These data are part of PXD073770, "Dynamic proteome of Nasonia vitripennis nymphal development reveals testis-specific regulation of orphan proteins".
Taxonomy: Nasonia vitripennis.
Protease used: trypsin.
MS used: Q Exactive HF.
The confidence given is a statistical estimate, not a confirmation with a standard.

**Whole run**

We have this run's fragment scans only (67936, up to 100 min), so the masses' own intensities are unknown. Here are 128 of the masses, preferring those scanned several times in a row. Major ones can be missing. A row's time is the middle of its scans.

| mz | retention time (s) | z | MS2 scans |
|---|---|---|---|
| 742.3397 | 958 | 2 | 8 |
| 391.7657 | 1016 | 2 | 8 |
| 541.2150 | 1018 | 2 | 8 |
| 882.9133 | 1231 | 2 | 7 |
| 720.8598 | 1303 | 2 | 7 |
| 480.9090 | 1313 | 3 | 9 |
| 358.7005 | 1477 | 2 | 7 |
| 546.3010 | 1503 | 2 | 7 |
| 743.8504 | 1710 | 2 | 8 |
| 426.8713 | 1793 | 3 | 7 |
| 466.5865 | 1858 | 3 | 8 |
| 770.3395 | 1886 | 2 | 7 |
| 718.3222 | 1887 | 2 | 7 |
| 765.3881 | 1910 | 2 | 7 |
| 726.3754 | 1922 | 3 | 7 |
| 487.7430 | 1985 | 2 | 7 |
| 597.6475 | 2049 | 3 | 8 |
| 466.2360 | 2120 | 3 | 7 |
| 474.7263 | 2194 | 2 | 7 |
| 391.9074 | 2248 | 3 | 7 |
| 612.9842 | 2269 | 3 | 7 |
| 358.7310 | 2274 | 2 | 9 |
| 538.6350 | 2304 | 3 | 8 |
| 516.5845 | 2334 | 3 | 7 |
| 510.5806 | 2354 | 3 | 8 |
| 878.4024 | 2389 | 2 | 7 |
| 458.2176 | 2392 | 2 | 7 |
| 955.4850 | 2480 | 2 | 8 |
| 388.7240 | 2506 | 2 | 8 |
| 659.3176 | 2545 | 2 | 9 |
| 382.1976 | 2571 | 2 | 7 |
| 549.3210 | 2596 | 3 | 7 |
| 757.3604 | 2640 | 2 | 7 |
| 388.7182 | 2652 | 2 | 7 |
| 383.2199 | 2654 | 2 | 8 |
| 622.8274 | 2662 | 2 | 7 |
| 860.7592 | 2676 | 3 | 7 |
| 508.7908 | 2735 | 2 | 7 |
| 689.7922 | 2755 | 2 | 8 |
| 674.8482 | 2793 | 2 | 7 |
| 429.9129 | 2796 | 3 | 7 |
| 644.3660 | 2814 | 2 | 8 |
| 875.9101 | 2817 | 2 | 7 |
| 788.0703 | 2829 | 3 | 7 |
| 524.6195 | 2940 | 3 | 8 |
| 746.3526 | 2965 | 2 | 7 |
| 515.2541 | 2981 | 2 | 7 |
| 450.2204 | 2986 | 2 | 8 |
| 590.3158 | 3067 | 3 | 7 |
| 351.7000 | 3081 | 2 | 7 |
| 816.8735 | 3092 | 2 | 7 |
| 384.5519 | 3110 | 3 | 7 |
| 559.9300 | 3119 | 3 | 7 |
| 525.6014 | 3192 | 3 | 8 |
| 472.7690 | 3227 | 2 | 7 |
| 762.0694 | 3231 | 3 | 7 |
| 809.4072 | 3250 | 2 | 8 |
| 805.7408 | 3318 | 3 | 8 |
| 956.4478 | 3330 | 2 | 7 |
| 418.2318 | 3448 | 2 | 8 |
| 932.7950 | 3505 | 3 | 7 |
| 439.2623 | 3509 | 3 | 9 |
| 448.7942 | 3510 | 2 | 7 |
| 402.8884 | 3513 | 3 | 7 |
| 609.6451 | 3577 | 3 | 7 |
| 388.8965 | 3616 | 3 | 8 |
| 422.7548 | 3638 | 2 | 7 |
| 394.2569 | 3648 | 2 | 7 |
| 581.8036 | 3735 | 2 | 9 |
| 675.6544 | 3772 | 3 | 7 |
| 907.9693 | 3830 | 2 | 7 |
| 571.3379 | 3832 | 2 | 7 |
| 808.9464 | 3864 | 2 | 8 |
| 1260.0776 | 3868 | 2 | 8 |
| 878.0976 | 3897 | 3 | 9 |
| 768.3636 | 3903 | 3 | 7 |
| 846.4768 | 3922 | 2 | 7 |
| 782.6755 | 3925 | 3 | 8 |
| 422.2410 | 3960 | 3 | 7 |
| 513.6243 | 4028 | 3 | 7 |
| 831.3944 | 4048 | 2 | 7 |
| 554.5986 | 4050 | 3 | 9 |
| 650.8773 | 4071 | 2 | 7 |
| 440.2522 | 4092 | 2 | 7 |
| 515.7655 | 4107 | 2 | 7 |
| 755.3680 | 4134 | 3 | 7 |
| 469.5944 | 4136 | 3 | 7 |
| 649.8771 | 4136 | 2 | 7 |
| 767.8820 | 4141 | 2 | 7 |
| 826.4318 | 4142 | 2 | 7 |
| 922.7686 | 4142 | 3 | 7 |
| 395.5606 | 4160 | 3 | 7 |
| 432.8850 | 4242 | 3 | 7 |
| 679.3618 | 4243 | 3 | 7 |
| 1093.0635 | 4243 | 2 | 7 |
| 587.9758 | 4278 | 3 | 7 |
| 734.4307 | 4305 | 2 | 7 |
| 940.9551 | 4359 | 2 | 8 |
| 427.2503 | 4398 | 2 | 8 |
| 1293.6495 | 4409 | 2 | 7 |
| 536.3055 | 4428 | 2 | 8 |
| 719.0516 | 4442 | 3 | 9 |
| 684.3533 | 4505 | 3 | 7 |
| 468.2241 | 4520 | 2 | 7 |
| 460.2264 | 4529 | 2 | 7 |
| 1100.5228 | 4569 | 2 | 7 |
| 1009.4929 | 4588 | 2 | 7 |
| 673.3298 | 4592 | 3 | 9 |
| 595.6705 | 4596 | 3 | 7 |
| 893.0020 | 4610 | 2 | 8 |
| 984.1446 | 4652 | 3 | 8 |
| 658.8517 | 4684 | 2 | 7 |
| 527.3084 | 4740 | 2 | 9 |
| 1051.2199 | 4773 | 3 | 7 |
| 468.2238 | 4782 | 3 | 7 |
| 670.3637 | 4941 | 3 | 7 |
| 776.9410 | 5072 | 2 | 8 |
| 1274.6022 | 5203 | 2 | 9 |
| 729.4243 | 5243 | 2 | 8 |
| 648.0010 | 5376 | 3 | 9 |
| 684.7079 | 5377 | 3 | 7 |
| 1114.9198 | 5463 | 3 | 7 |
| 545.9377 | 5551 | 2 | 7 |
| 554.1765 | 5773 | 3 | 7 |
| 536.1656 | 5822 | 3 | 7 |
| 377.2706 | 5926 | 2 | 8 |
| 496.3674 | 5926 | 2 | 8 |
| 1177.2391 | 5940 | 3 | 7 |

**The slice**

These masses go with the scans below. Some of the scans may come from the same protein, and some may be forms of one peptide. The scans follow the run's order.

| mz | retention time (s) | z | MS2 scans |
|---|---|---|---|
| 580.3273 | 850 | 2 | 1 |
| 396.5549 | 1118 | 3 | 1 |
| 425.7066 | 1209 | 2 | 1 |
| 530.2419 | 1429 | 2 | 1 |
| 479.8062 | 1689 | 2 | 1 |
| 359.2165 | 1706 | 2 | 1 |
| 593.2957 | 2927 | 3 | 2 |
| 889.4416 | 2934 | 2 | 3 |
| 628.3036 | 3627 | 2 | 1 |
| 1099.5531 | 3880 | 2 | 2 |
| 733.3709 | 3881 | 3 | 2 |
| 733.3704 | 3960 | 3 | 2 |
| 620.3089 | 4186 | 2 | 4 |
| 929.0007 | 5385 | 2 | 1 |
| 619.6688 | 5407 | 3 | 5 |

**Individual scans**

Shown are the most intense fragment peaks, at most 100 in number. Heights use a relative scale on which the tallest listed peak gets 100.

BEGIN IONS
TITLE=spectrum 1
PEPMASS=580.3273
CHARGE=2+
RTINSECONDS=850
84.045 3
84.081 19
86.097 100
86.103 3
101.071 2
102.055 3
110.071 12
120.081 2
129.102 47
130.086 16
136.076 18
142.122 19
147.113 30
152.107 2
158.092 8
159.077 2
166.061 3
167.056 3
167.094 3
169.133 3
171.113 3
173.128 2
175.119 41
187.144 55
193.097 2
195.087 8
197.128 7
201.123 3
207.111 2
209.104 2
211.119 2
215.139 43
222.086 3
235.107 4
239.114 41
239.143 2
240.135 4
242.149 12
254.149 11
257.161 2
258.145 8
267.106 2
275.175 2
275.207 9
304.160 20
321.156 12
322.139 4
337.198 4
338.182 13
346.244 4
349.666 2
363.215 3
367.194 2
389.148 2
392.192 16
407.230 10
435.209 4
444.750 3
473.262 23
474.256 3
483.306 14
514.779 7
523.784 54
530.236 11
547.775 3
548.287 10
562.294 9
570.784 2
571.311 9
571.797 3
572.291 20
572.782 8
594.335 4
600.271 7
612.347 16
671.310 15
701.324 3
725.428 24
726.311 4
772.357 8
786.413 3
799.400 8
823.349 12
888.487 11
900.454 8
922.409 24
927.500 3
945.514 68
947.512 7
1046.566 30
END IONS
ID: ITGYIEHAKK (secure)
Interpreted peaks:
84.045  imm. E-H2O
84.081  imm. K-NH3
86.097  imm. L/I
102.055  imm. E
110.071  imm. H
129.102  y1-H2O
130.086  y1-NH3
136.076  imm. Y
147.113  y1
159.077  int TG
187.144  a2
197.128  b2-H2O
209.104  int HA
215.139  b2
239.114  int EH-CO
254.149  b3-H2O
267.106  int EH
275.207  y2
322.139  int TGY
337.198  int HAK
346.244  y3
363.215  y6^2
444.750  y7^2
473.262  y8^2
483.306  y4
514.779  y9-H2O^2
523.784  y9^2
594.335  y5-H2O
612.347  y5
725.428  y6
888.487  y7
927.500  y8-H2O
945.514  y8
1046.566  y9

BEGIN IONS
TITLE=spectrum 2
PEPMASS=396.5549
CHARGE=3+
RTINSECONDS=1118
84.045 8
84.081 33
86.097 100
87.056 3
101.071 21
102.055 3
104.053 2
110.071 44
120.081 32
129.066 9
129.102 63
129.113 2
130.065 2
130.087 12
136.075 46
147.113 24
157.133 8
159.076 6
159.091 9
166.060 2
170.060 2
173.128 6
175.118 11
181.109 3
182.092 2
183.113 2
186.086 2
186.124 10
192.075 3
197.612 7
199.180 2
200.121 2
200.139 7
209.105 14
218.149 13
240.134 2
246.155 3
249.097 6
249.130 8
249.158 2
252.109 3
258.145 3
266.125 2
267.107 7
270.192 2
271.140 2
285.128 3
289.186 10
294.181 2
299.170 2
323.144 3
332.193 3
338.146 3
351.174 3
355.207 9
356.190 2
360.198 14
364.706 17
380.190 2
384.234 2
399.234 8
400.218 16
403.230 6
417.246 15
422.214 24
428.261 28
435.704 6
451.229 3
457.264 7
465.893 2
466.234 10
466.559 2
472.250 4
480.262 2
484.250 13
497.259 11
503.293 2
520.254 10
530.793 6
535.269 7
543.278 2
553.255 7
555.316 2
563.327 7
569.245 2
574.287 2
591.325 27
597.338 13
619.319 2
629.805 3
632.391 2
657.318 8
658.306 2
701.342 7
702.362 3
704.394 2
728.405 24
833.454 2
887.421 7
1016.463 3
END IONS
ID: RITGYIEHAK (secure)
Interpreted peaks:
84.045  imm. E-H2O
84.081  imm. K-NH3
86.097  imm. L/I
102.055  imm. E
110.071  imm. H
129.102  y1-H2O
129.113  a1
130.087  y1-NH3
136.075  imm. Y
147.113  y1
186.124  b3^2
200.139  y2-H2O
218.149  y2
270.192  b2
299.170  y5^2
338.146  int EHA
355.207  y3
380.190  int IEH
428.261  b4
451.229  y8-NH3^2
466.234  y4-H2O
484.250  y4
563.327  a5
591.325  b5
597.338  y5
833.454  b7

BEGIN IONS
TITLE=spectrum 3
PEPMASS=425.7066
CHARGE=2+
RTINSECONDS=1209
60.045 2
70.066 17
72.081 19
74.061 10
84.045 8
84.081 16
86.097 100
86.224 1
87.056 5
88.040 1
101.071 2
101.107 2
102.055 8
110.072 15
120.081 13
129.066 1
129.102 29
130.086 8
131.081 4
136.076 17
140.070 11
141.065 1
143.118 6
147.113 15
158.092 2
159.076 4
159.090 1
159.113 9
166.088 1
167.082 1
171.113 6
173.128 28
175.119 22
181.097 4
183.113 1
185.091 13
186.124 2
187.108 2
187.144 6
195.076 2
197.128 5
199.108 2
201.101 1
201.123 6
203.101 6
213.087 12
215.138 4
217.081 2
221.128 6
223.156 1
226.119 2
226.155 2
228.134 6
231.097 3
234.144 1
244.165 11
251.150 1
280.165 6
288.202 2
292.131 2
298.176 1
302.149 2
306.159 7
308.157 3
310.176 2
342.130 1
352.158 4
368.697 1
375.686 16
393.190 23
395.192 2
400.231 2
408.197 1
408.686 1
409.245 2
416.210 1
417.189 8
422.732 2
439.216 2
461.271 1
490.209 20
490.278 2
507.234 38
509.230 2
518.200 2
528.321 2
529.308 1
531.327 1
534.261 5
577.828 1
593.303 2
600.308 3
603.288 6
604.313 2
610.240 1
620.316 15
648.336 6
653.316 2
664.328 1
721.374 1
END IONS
ID: ETLNSMR (secure)
Interpreted peaks:
60.045  imm. S
74.061  imm. T
84.045  imm. E-H2O
86.097  imm. L/I
87.056  imm. N
102.055  a1
158.092  y1-NH3
175.119  y1
203.101  a2
213.087  b2-H2O
231.097  b2
302.149  y5-NH3^2
306.159  y2
393.190  y3
417.189  p-NH3^2
490.209  y4-NH3
507.234  y4
603.288  y5-NH3
620.316  y5
721.374  y6

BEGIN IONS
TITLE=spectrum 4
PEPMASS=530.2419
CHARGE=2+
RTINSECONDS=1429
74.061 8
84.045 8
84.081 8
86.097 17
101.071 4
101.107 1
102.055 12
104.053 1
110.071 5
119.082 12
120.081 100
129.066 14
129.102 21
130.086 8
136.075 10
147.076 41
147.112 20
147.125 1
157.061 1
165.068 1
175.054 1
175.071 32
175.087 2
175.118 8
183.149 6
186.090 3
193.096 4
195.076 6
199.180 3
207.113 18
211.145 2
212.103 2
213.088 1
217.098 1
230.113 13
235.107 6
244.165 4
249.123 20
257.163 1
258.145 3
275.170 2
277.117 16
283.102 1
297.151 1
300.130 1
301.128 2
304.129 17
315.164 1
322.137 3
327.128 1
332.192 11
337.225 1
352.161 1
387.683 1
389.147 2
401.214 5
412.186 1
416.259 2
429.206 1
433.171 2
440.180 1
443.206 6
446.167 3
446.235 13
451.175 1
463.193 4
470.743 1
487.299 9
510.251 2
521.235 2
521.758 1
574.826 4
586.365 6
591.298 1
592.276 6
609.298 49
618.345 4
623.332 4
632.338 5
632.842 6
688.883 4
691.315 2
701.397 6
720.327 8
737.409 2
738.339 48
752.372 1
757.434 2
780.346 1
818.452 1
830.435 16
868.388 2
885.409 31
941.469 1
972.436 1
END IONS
ID: SSFEYNGQK (secure)
Interpreted peaks:
84.045  imm. E-H2O
84.081  imm. K-NH3
101.071  imm. Q
101.107  imm. K
102.055  imm. E
120.081  imm. F
129.102  y1-H2O
130.086  y1-NH3
136.075  imm. Y
147.076  a2
147.112  y1
157.061  b2-H2O
175.071  b2
207.113  int SF-CO
217.098  int SF-H2O
235.107  int SF
249.123  int FE-CO
258.145  y2-NH3
275.170  y2
277.117  int FE
300.130  int NGQ
304.129  b3-H2O
315.164  y3-NH3
322.137  b3
332.192  y3
429.206  y4-NH3
433.171  b4-H2O
440.180  int FEY
443.206  y7^2
446.235  y4
451.175  b4
463.193  int YNGQ
521.235  p-H2O^2
592.276  y5-NH3
609.298  y5
720.327  y6-H2O
738.339  y6
868.388  y7-NH3
885.409  y7
972.436  y8

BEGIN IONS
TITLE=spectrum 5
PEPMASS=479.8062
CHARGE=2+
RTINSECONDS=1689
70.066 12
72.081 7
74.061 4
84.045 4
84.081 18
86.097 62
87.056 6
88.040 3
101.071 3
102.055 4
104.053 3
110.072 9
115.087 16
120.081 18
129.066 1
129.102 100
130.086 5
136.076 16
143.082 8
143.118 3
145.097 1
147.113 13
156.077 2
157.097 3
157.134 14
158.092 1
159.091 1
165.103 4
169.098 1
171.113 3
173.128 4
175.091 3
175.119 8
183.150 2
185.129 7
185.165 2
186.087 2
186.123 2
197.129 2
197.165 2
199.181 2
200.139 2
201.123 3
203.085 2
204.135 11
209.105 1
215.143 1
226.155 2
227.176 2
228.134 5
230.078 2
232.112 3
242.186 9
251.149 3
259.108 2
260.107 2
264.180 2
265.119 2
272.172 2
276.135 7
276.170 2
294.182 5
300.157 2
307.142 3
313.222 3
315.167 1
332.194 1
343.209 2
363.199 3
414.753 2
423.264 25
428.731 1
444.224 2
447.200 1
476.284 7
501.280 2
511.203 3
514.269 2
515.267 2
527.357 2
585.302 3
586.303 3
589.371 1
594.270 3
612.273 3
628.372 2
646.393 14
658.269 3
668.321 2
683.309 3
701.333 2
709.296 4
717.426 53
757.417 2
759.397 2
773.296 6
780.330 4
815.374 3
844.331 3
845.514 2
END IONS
ID: IKAGLLSTR (secure)
Interpreted peaks:
74.061  imm. T
84.081  imm. K-NH3
86.097  imm. L/I
158.092  y1-NH3
175.119  y1
242.186  b2
276.170  y2
313.222  b3
363.199  y3
414.753  y8-NH3^2
423.264  y8^2
476.284  y4
589.371  y5
628.372  y6-H2O
646.393  y6
717.426  y7
845.514  y8

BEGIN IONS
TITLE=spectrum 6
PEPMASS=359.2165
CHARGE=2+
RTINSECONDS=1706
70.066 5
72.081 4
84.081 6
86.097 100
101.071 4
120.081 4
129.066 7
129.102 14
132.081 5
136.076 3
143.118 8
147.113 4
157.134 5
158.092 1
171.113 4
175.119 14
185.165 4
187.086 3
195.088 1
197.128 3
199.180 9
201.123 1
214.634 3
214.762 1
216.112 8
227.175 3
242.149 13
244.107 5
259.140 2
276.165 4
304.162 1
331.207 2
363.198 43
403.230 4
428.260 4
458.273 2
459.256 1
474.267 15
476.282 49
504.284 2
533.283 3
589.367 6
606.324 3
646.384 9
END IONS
Against scan 5, the neutral mass is about 241.18 Da lighter. Recurring here: scan 5's y1, y2, y3, y4, y5 and y6.
ID: AGLLSTR (secure)
Interpreted peaks:
86.097  imm. L/I
101.071  a2
129.066  b2
143.118  int GL-CO
158.092  y1-NH3
171.113  int GL
175.119  y1
199.180  int LL-CO
201.123  int LS
227.175  int LL
242.149  b3
259.140  y2-NH3
276.165  y2
363.198  y3
458.273  y4-H2O
459.256  y4-NH3
476.282  y4
589.367  y5
646.384  y6

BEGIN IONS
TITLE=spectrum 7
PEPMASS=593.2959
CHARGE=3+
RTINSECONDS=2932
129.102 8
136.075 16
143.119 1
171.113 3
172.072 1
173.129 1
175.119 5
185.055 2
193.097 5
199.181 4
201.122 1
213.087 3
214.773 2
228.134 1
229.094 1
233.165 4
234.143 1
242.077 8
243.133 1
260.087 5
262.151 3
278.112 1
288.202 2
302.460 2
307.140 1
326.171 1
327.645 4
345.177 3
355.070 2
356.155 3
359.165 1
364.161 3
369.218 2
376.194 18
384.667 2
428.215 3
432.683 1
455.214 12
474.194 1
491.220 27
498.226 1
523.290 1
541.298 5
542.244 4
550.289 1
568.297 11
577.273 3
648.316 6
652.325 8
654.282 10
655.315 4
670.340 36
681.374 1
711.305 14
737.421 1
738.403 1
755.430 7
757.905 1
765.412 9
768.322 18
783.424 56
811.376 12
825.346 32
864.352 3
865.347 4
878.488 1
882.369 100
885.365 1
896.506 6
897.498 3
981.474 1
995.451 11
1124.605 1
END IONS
ID: KSPDLEIIGGGGYDNSR (secure)
Interpreted peaks:
136.075  imm. Y
143.119  int IG-CO
171.113  int IG
172.072  int GGG
175.119  y1
213.087  int PD
228.134  int IGG
229.094  int GGGG
243.133  int LE
262.151  y2
278.112  int GGY
326.171  int PDL
327.645  y5^2
356.155  y6^2
359.165  y3-NH3
376.194  y3
384.667  y7^2
428.215  b4
432.683  y9-H2O^2
455.214  int PDLE
474.194  y4-NH3
491.220  y4
498.226  y10^2
523.290  b5-H2O
541.298  b5
568.297  int PDLEI
652.325  b6-H2O
654.282  y5
670.340  b6
711.305  y6
755.430  a7
765.412  b7-H2O
768.322  y7
783.424  b7
825.346  y8
864.352  y9-H2O
865.347  y9-NH3
882.369  y9
896.506  b8
995.451  y10

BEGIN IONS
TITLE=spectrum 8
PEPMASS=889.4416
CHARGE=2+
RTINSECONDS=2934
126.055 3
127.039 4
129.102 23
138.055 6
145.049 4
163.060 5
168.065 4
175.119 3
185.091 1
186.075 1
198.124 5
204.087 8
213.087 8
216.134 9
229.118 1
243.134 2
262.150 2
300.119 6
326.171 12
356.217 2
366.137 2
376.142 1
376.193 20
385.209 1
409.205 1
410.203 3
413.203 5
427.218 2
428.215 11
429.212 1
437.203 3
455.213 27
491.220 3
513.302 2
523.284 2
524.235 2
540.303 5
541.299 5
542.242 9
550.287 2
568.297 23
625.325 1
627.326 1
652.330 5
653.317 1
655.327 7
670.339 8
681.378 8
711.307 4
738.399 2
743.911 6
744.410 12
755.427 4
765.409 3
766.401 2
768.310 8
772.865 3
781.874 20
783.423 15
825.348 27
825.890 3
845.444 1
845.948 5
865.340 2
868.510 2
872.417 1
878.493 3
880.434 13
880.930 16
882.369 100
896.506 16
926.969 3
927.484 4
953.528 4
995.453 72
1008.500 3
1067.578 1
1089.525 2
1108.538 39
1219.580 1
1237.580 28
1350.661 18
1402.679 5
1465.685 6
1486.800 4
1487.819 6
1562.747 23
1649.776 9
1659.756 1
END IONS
Same neutral mass as scan 7, in a different charge state and at about the same time. Shared peaks include that scan's y1, y2, y3, y4, y6, y8, y9 and y10.
ID: KSPDLEIIGGGGYDNSR (secure)
Interpreted peaks:
175.119  y1
185.091  int SP
198.124  b2-H2O
213.087  int PD
216.134  b2
229.118  int DL
243.134  int LE
262.150  y2
300.119  int SPD
326.171  int PDL
356.217  int LEI
376.193  y3
410.203  b4-H2O
413.203  int SPDL
428.215  b4
455.213  int PDLE
491.220  y4
513.302  a5
523.284  b5-H2O
541.299  b5
568.297  int PDLEI
652.330  b6-H2O
653.317  b6-NH3
670.339  b6
681.378  int PDLEII
711.307  y6
755.427  a7
765.409  b7-H2O
766.401  b7-NH3
772.865  y15-H2O^2
781.874  y15^2
783.423  b7
825.348  y8
865.340  y9-NH3
868.510  a8
878.493  b8-H2O
880.434  p-H2O^2
880.930  p-NH3^2
882.369  y9
896.506  b8
953.528  b9
995.453  y10
1067.578  b11
1108.538  y11
1219.580  y12-H2O
1237.580  y12
1350.661  y13
1402.679  b14
1465.685  y14
1562.747  y15
1649.776  y16

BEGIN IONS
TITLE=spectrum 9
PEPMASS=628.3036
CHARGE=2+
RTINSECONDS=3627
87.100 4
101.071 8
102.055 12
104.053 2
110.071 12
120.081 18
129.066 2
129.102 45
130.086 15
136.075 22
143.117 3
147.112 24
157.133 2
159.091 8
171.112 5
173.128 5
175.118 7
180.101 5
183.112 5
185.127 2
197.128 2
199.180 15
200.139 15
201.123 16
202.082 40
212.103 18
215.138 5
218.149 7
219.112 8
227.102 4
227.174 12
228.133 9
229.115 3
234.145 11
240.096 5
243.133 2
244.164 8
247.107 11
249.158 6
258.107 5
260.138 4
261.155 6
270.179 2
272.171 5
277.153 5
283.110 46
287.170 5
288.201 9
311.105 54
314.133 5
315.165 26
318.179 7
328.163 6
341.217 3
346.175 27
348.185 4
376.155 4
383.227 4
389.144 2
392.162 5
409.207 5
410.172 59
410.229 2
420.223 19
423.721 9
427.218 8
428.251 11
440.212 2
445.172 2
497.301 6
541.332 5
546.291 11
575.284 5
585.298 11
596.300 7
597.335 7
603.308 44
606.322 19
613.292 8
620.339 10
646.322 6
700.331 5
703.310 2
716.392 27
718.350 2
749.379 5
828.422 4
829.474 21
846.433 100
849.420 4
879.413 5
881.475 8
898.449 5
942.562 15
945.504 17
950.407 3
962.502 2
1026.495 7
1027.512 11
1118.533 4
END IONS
ID: M[Oxidation]YVPESLWSK (secure)
Interpreted peaks:
102.055  imm. E
104.053  imm. M
129.102  y1-H2O
130.086  y1-NH3
136.075  imm. Y
147.112  y1
159.091  imm. W
234.145  y2
247.107  b2-CH4SO
283.110  a2
311.105  b2
314.133  int PES
346.175  b3-CH4SO
392.162  b3-H2O
410.172  b3
420.223  y3
423.721  y7^2
427.218  int PESL
596.300  p-CH4SO^2
603.308  y5-NH3
613.292  int PESLW
620.339  y5
700.331  int PESLWS
749.379  y6
828.422  y7-H2O
846.433  y7
945.504  y8

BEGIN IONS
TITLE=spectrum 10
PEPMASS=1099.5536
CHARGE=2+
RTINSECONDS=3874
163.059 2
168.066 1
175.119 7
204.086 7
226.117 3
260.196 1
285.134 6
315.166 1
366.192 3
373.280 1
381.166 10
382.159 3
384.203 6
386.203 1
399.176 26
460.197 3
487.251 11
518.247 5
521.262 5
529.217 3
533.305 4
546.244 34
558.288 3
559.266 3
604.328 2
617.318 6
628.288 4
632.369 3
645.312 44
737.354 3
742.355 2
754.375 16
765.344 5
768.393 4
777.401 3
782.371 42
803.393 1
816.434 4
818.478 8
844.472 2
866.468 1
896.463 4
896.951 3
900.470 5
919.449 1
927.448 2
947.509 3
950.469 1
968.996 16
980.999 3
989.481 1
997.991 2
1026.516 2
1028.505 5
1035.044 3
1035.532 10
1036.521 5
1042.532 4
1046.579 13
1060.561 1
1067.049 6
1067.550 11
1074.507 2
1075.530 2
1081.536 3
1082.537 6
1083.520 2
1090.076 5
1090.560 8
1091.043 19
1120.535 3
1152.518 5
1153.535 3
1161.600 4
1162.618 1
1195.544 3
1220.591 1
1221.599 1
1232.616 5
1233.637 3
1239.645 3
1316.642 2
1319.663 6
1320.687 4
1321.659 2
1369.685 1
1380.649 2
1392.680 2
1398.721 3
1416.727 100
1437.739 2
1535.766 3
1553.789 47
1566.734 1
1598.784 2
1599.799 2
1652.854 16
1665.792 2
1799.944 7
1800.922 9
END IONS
ID: NFHFVHPSADVESVVSGTIR (secure)
Interpreted peaks:
175.119  y1
285.134  int FH
381.166  b3-H2O
384.203  int HFV
399.176  b3
518.247  a4
521.262  int HFVH
529.217  b4-NH3
533.305  y5
546.244  b4
617.318  a5
628.288  b5-NH3
632.369  y6
645.312  b5
754.375  a6
765.344  b6-NH3
768.393  y15-H2O^2
777.401  y15^2
782.371  b6
818.478  y8
900.470  y17^2
947.509  y9
968.996  y18^2
1042.532  y19^2
1046.579  y10
1090.560  p-H2O^2
1091.043  p-NH3^2
1152.518  b10
1161.600  y11
1319.663  y13
1380.649  b12
1398.721  y14-H2O
1416.727  y14
1535.766  y15-H2O
1553.789  y15
1566.734  b14
1652.854  y16
1665.792  b15
1799.944  y17

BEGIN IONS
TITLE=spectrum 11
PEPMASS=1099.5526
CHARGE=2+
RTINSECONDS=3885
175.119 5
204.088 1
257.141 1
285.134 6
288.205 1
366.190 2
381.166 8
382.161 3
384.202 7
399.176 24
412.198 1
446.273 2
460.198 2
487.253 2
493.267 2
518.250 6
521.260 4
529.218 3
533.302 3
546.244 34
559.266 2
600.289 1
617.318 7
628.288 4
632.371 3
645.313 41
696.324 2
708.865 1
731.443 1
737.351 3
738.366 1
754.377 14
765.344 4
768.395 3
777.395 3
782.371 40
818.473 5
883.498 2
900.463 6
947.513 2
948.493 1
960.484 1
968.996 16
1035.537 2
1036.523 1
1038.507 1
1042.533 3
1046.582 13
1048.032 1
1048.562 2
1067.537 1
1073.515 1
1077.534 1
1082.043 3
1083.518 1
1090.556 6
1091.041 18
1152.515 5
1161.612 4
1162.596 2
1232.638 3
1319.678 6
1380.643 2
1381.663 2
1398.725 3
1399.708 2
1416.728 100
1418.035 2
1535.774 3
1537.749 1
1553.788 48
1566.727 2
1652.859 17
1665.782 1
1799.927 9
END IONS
The same precursor as scan 10 and at about the same time. Recurring here: that scan's y14, y15, y15^2, y16, y17, y17^2, y18^2 and y19^2.
ID: NFHFVHPSADVESVVSGTIR (secure)
Interpreted peaks:
175.119  y1
257.141  int FH-CO
285.134  int FH
288.205  y2
381.166  b3-H2O
384.202  int HFV
399.176  b3
446.273  y4
518.250  a4
521.260  int HFVH
529.218  b4-NH3
533.302  y5
546.244  b4
617.318  a5
628.288  b5-NH3
632.371  y6
645.313  b5
708.865  y14^2
731.443  y7
754.377  a6
765.344  b6-NH3
768.395  y15-H2O^2
777.395  y15^2
782.371  b6
818.473  y8
900.463  y17^2
947.513  y9
960.484  y18-NH3^2
968.996  y18^2
1042.533  y19^2
1046.582  y10
1090.556  p-H2O^2
1091.041  p-NH3^2
1152.515  b10
1161.612  y11
1232.638  y12
1319.678  y13
1380.643  b12
1398.725  y14-H2O
1399.708  y14-NH3
1416.728  y14
1535.774  y15-H2O
1553.788  y15
1566.727  b14
1652.859  y16
1665.782  b15
1799.927  y17

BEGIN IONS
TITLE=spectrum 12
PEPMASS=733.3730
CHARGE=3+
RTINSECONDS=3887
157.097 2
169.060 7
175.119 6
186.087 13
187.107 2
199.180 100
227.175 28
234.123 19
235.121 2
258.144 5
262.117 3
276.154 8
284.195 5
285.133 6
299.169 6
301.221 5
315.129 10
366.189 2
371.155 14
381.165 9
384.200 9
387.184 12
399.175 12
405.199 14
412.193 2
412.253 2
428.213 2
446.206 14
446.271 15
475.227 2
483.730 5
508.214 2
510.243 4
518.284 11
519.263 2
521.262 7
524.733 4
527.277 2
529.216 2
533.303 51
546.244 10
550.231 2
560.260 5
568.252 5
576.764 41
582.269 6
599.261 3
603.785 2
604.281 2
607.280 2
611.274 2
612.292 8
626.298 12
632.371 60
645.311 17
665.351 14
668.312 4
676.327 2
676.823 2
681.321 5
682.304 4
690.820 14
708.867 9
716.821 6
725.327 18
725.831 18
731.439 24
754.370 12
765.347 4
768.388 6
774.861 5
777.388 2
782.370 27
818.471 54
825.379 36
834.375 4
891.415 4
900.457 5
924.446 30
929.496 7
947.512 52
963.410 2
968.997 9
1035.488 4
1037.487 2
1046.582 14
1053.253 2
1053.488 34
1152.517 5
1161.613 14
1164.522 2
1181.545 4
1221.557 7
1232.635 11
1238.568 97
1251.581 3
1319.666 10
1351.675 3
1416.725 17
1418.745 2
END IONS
The same neutral mass as scan 10, in a different charge state and at about the same time. The peaks in common include that scan's y9, y10, y11, y13, y14, y15^2, y17^2 and y18^2.
ID: NFHFVHPSADVESVVSGTIR (secure)
Interpreted peaks:
175.119  y1
187.107  int SV
234.123  a2
262.117  b2
285.133  int FH
371.155  int PSAD
381.165  b3-H2O
384.200  int HFV
399.175  b3
446.271  y4
483.730  b8^2
510.243  b9-H2O^2
521.262  int HFVH
529.216  b4-NH3
533.303  y5
546.244  b4
568.252  b10-NH3^2
576.764  b10^2
599.261  int PSADVE
626.298  b11^2
632.371  y6
645.311  b5
682.304  b12-NH3^2
690.820  b12^2
708.867  y14^2
725.327  b13-H2O^2
725.831  b13-H2O^2+i
731.439  y7
754.370  a6
765.347  b6-NH3
768.388  y15-H2O^2
774.861  b14-H2O^2
777.388  y15^2
782.370  b6
818.471  y8
900.457  y17^2
929.496  y9-H2O
947.512  y9
968.997  y18^2
1037.487  b9
1046.582  y10
1152.517  b10
1161.613  y11
1232.635  y12
1251.581  b11
1319.666  y13
1416.725  y14

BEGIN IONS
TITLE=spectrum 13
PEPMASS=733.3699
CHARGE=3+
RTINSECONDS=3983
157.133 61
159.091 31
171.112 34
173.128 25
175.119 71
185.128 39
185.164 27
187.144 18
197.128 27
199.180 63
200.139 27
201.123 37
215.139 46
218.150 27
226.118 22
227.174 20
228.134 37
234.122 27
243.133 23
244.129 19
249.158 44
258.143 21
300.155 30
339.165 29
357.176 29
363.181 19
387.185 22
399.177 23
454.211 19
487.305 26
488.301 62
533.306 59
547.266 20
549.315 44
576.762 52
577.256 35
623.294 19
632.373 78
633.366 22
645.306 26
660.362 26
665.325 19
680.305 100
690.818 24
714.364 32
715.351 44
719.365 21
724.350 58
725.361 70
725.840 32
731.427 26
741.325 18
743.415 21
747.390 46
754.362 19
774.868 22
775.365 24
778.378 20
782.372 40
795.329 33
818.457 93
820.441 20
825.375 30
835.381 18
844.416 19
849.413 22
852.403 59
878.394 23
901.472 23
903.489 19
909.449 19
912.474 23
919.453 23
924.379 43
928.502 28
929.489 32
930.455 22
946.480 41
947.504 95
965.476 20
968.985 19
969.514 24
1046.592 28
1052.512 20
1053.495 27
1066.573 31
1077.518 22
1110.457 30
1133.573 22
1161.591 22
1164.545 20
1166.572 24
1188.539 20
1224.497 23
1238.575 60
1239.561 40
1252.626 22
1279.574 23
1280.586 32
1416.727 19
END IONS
Same neutral mass as scan 11, at another charge, but 2 min later. Recurring here: scan 11's y5, y6, y7, y9, y10, y11, y14 and y18^2.
ID: NFHFVHPSADVESVVSGTIR (secure)
Interpreted peaks:
175.119  y1
226.118  int VSG-H2O
234.122  a2
244.129  int VSG
399.177  b3
533.306  y5
576.762  b10^2
632.373  y6
645.306  b5
690.818  b12^2
731.427  y7
774.868  b14-H2O^2
775.365  b14-NH3^2
782.372  b6
929.489  y9-H2O
947.504  y9
968.985  y18^2
1046.592  y10
1161.591  y11
1416.727  y14
Likely co-fragmented peptide: GLENSLQTLM[Oxidation]MGR, 2+, precursor 733.37. Ions: b2 171.112, b3 300.155, y3 363.181, y5 623.294, y6 724.350, y7 852.403, y9 1052.512

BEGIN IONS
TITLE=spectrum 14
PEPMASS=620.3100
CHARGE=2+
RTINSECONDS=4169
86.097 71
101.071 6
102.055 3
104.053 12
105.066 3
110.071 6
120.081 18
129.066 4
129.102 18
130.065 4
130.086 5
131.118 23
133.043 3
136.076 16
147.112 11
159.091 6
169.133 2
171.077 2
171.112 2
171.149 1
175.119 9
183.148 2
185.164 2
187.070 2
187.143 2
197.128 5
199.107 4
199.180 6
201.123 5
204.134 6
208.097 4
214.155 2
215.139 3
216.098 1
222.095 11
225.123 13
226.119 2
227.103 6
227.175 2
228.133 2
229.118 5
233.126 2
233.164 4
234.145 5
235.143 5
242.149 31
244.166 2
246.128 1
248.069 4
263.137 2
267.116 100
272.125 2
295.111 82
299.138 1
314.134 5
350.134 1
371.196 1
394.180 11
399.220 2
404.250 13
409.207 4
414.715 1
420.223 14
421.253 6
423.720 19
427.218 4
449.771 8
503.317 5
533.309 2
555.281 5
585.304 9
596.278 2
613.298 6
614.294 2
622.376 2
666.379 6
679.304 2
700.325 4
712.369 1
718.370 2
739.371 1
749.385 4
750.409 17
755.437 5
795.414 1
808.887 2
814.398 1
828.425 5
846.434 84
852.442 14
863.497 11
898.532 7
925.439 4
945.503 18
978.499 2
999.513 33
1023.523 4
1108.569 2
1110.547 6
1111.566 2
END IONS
Compared with scan 9, the neutral mass is about 15.99 Da lighter. The peaks in common include scan 9's y1, y2, y3, y6, y7, y7^2 and y8. Moved by the same mass: that scan's b2 to 295.111, b3 to 394.180.
ID: MYVPESLWSK (secure)
Interpreted peaks:
86.097  imm. L/I
102.055  imm. E
104.053  imm. M
129.102  y1-H2O
130.086  y1-NH3
136.076  imm. Y
147.112  y1
159.091  imm. W
169.133  int VP-CO
197.128  int VP
199.107  int PE-CO
201.123  int SL
227.103  int PE
234.145  y2
235.143  int YV-CO
263.137  int YV
267.116  a2
295.111  b2
314.134  int PES
394.180  b3
414.715  y7-H2O^2
420.223  y3
423.720  y7^2
427.218  int PESL
533.309  y4
613.298  int PESLW
700.325  int PESLWS
749.385  y6
828.425  y7-H2O
846.434  y7
945.503  y8
1108.569  y9
Likely co-fragmented peptide: LQFGEYVSLGK, 2+, precursor 620.83. Ions: y2 204.134, b2 242.149, y4 404.250, y5 503.317, y6 666.379, y8 852.442, y9 999.513

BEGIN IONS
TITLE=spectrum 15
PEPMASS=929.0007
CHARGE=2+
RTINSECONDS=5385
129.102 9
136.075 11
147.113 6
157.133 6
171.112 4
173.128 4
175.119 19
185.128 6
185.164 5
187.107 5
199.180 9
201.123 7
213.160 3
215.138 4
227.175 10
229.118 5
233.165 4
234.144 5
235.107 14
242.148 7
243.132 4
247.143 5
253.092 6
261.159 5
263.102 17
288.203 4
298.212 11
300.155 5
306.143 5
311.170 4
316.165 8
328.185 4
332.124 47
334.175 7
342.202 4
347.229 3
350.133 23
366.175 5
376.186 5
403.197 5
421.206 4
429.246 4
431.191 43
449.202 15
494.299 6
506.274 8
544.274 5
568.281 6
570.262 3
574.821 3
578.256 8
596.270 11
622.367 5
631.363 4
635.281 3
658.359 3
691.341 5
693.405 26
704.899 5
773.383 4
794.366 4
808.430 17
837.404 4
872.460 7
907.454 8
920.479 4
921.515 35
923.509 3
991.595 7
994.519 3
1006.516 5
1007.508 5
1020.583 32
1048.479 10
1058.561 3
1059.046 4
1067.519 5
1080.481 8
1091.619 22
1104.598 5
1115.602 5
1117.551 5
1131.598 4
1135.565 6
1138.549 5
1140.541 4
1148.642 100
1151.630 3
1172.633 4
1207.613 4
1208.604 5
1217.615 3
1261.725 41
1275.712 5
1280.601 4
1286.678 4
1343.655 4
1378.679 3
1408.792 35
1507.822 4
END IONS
ID: DFSVFLGAVIDATAFKR (secure)
Interpreted peaks:
171.112  int LG
175.119  y1
185.164  int VI-CO
187.107  int SV
201.123  int ID-CO
213.160  int VI
229.118  int ID
233.165  int FL-CO
235.107  a2
242.148  int LGA
247.143  int VF
261.159  int FL
263.102  b2
300.155  int IDA
316.165  int FSV-H2O
328.185  int VID
332.124  b3-H2O
334.175  int FSV
350.133  b3
421.206  a4
431.191  b4-H2O
449.202  b4
574.821  y11^2
578.256  b5-H2O
596.270  b5
622.367  y5
631.363  y12^2
691.341  b6-H2O
693.405  y6
704.899  y13^2
808.430  y7
920.479  p-NH3^2
921.515  y8
1020.583  y9
1091.619  y10
1148.642  y11
1217.615  b12-H2O
1261.725  y12
1408.792  y13

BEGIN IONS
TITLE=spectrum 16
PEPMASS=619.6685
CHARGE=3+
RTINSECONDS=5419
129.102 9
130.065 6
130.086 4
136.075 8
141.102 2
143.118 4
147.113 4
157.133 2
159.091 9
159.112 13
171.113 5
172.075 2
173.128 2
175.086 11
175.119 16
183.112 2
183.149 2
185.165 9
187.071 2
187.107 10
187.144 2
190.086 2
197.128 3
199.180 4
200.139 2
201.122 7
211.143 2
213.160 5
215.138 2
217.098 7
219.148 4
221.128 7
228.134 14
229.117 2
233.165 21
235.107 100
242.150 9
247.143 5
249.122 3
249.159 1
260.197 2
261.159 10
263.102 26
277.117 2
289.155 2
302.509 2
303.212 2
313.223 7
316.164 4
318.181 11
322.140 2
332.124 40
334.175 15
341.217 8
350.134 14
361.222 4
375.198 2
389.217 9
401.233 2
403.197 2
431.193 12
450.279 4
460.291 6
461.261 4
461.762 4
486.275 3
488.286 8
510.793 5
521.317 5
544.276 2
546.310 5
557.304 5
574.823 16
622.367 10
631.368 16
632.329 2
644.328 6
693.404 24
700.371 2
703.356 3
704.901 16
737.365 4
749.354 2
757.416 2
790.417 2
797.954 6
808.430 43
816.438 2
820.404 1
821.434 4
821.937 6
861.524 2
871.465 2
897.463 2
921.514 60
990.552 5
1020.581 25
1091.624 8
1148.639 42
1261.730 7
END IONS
Same neutral mass as scan 15, in a different charge state. Shared peaks include that scan's y8, y9, y10, y11, y11^2, y12, y12^2 and y13^2.
ID: DFSVFLGAVIDATAFKR (secure)
Interpreted peaks:
143.118  int LG-CO
159.112  int SV-CO
171.113  int LG
175.119  y1
185.165  int VI-CO
187.071  int DA
187.107  int SV
201.122  int ID-CO
213.160  int VI
219.148  int VF-CO
228.134  int GAV
229.117  int ID
235.107  a2
242.150  int LGA
247.143  int VF
261.159  y4^2
263.102  b2
303.212  y2
316.164  int FSV-H2O
318.181  int FLG
322.140  a3
332.124  b3-H2O
334.175  int FSV
341.217  int LGAV
350.134  b3
389.217  int FLGA
431.193  b4-H2O
450.279  y3
461.261  y8^2
461.762  y8^2+i
510.793  y9^2
521.317  y4
546.310  y10^2
574.823  y11^2
622.367  y5
631.368  y12^2
693.404  y6
704.901  y13^2
790.417  y7-H2O
797.954  y15^2
808.430  y7
921.514  y8
1020.581  y9
1091.624  y10
1148.639  y11
1261.730  y12

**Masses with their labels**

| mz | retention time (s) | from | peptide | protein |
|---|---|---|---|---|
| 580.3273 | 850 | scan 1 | ITGYIEHAKK | Multifunctional fusion protein (A0A7M7LJ07) |
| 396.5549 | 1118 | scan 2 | RITGYIEHAK | Multifunctional fusion protein (A0A7M7LJ07) |
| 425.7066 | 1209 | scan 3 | ETLNSMR | Multifunctional fusion protein (A0A7M7LJ07) |
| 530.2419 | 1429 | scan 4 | SSFEYNGQK | Multifunctional fusion protein (A0A7M7LJ07) |
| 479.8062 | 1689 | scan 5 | IKAGLLSTR | Multifunctional fusion protein (A0A7M7LJ07) |
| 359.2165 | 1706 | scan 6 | AGLLSTR | Multifunctional fusion protein (A0A7M7LJ07) |
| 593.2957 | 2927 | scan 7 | KSPDLEIIGGGGYDNSR | Multifunctional fusion protein (A0A7M7LJ07) |
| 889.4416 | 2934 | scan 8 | KSPDLEIIGGGGYDNSR | Multifunctional fusion protein (A0A7M7LJ07) |
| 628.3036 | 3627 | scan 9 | M[Oxidation]YVPESLWSK | Multifunctional fusion protein (A0A7M7LJ07) |
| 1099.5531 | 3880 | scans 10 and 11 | NFHFVHPSADVESVVSGTIR | Multifunctional fusion protein (A0A7M7LJ07) |
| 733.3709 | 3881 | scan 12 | NFHFVHPSADVESVVSGTIR | Multifunctional fusion protein (A0A7M7LJ07) |
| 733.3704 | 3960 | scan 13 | NFHFVHPSADVESVVSGTIR | Multifunctional fusion protein (A0A7M7LJ07) |
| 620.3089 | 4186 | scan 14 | MYVPESLWSK | Multifunctional fusion protein (A0A7M7LJ07) |
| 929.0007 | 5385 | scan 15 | DFSVFLGAVIDATAFKR | Multifunctional fusion protein (A0A7M7LJ07) |
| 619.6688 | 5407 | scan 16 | DFSVFLGAVIDATAFKR | Multifunctional fusion protein (A0A7M7LJ07) |

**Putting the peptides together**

- Scans 1, 2, 3, 4, 5, 6, 7, 8, 9, 10, 11, 12, 13, 14, 15 and 16: 10 peptides of Multifunctional fusion protein (A0A7M7LJ07). These scans cover residues 195-201, 324-352, 359-377 and 387-429 of its 568 residues.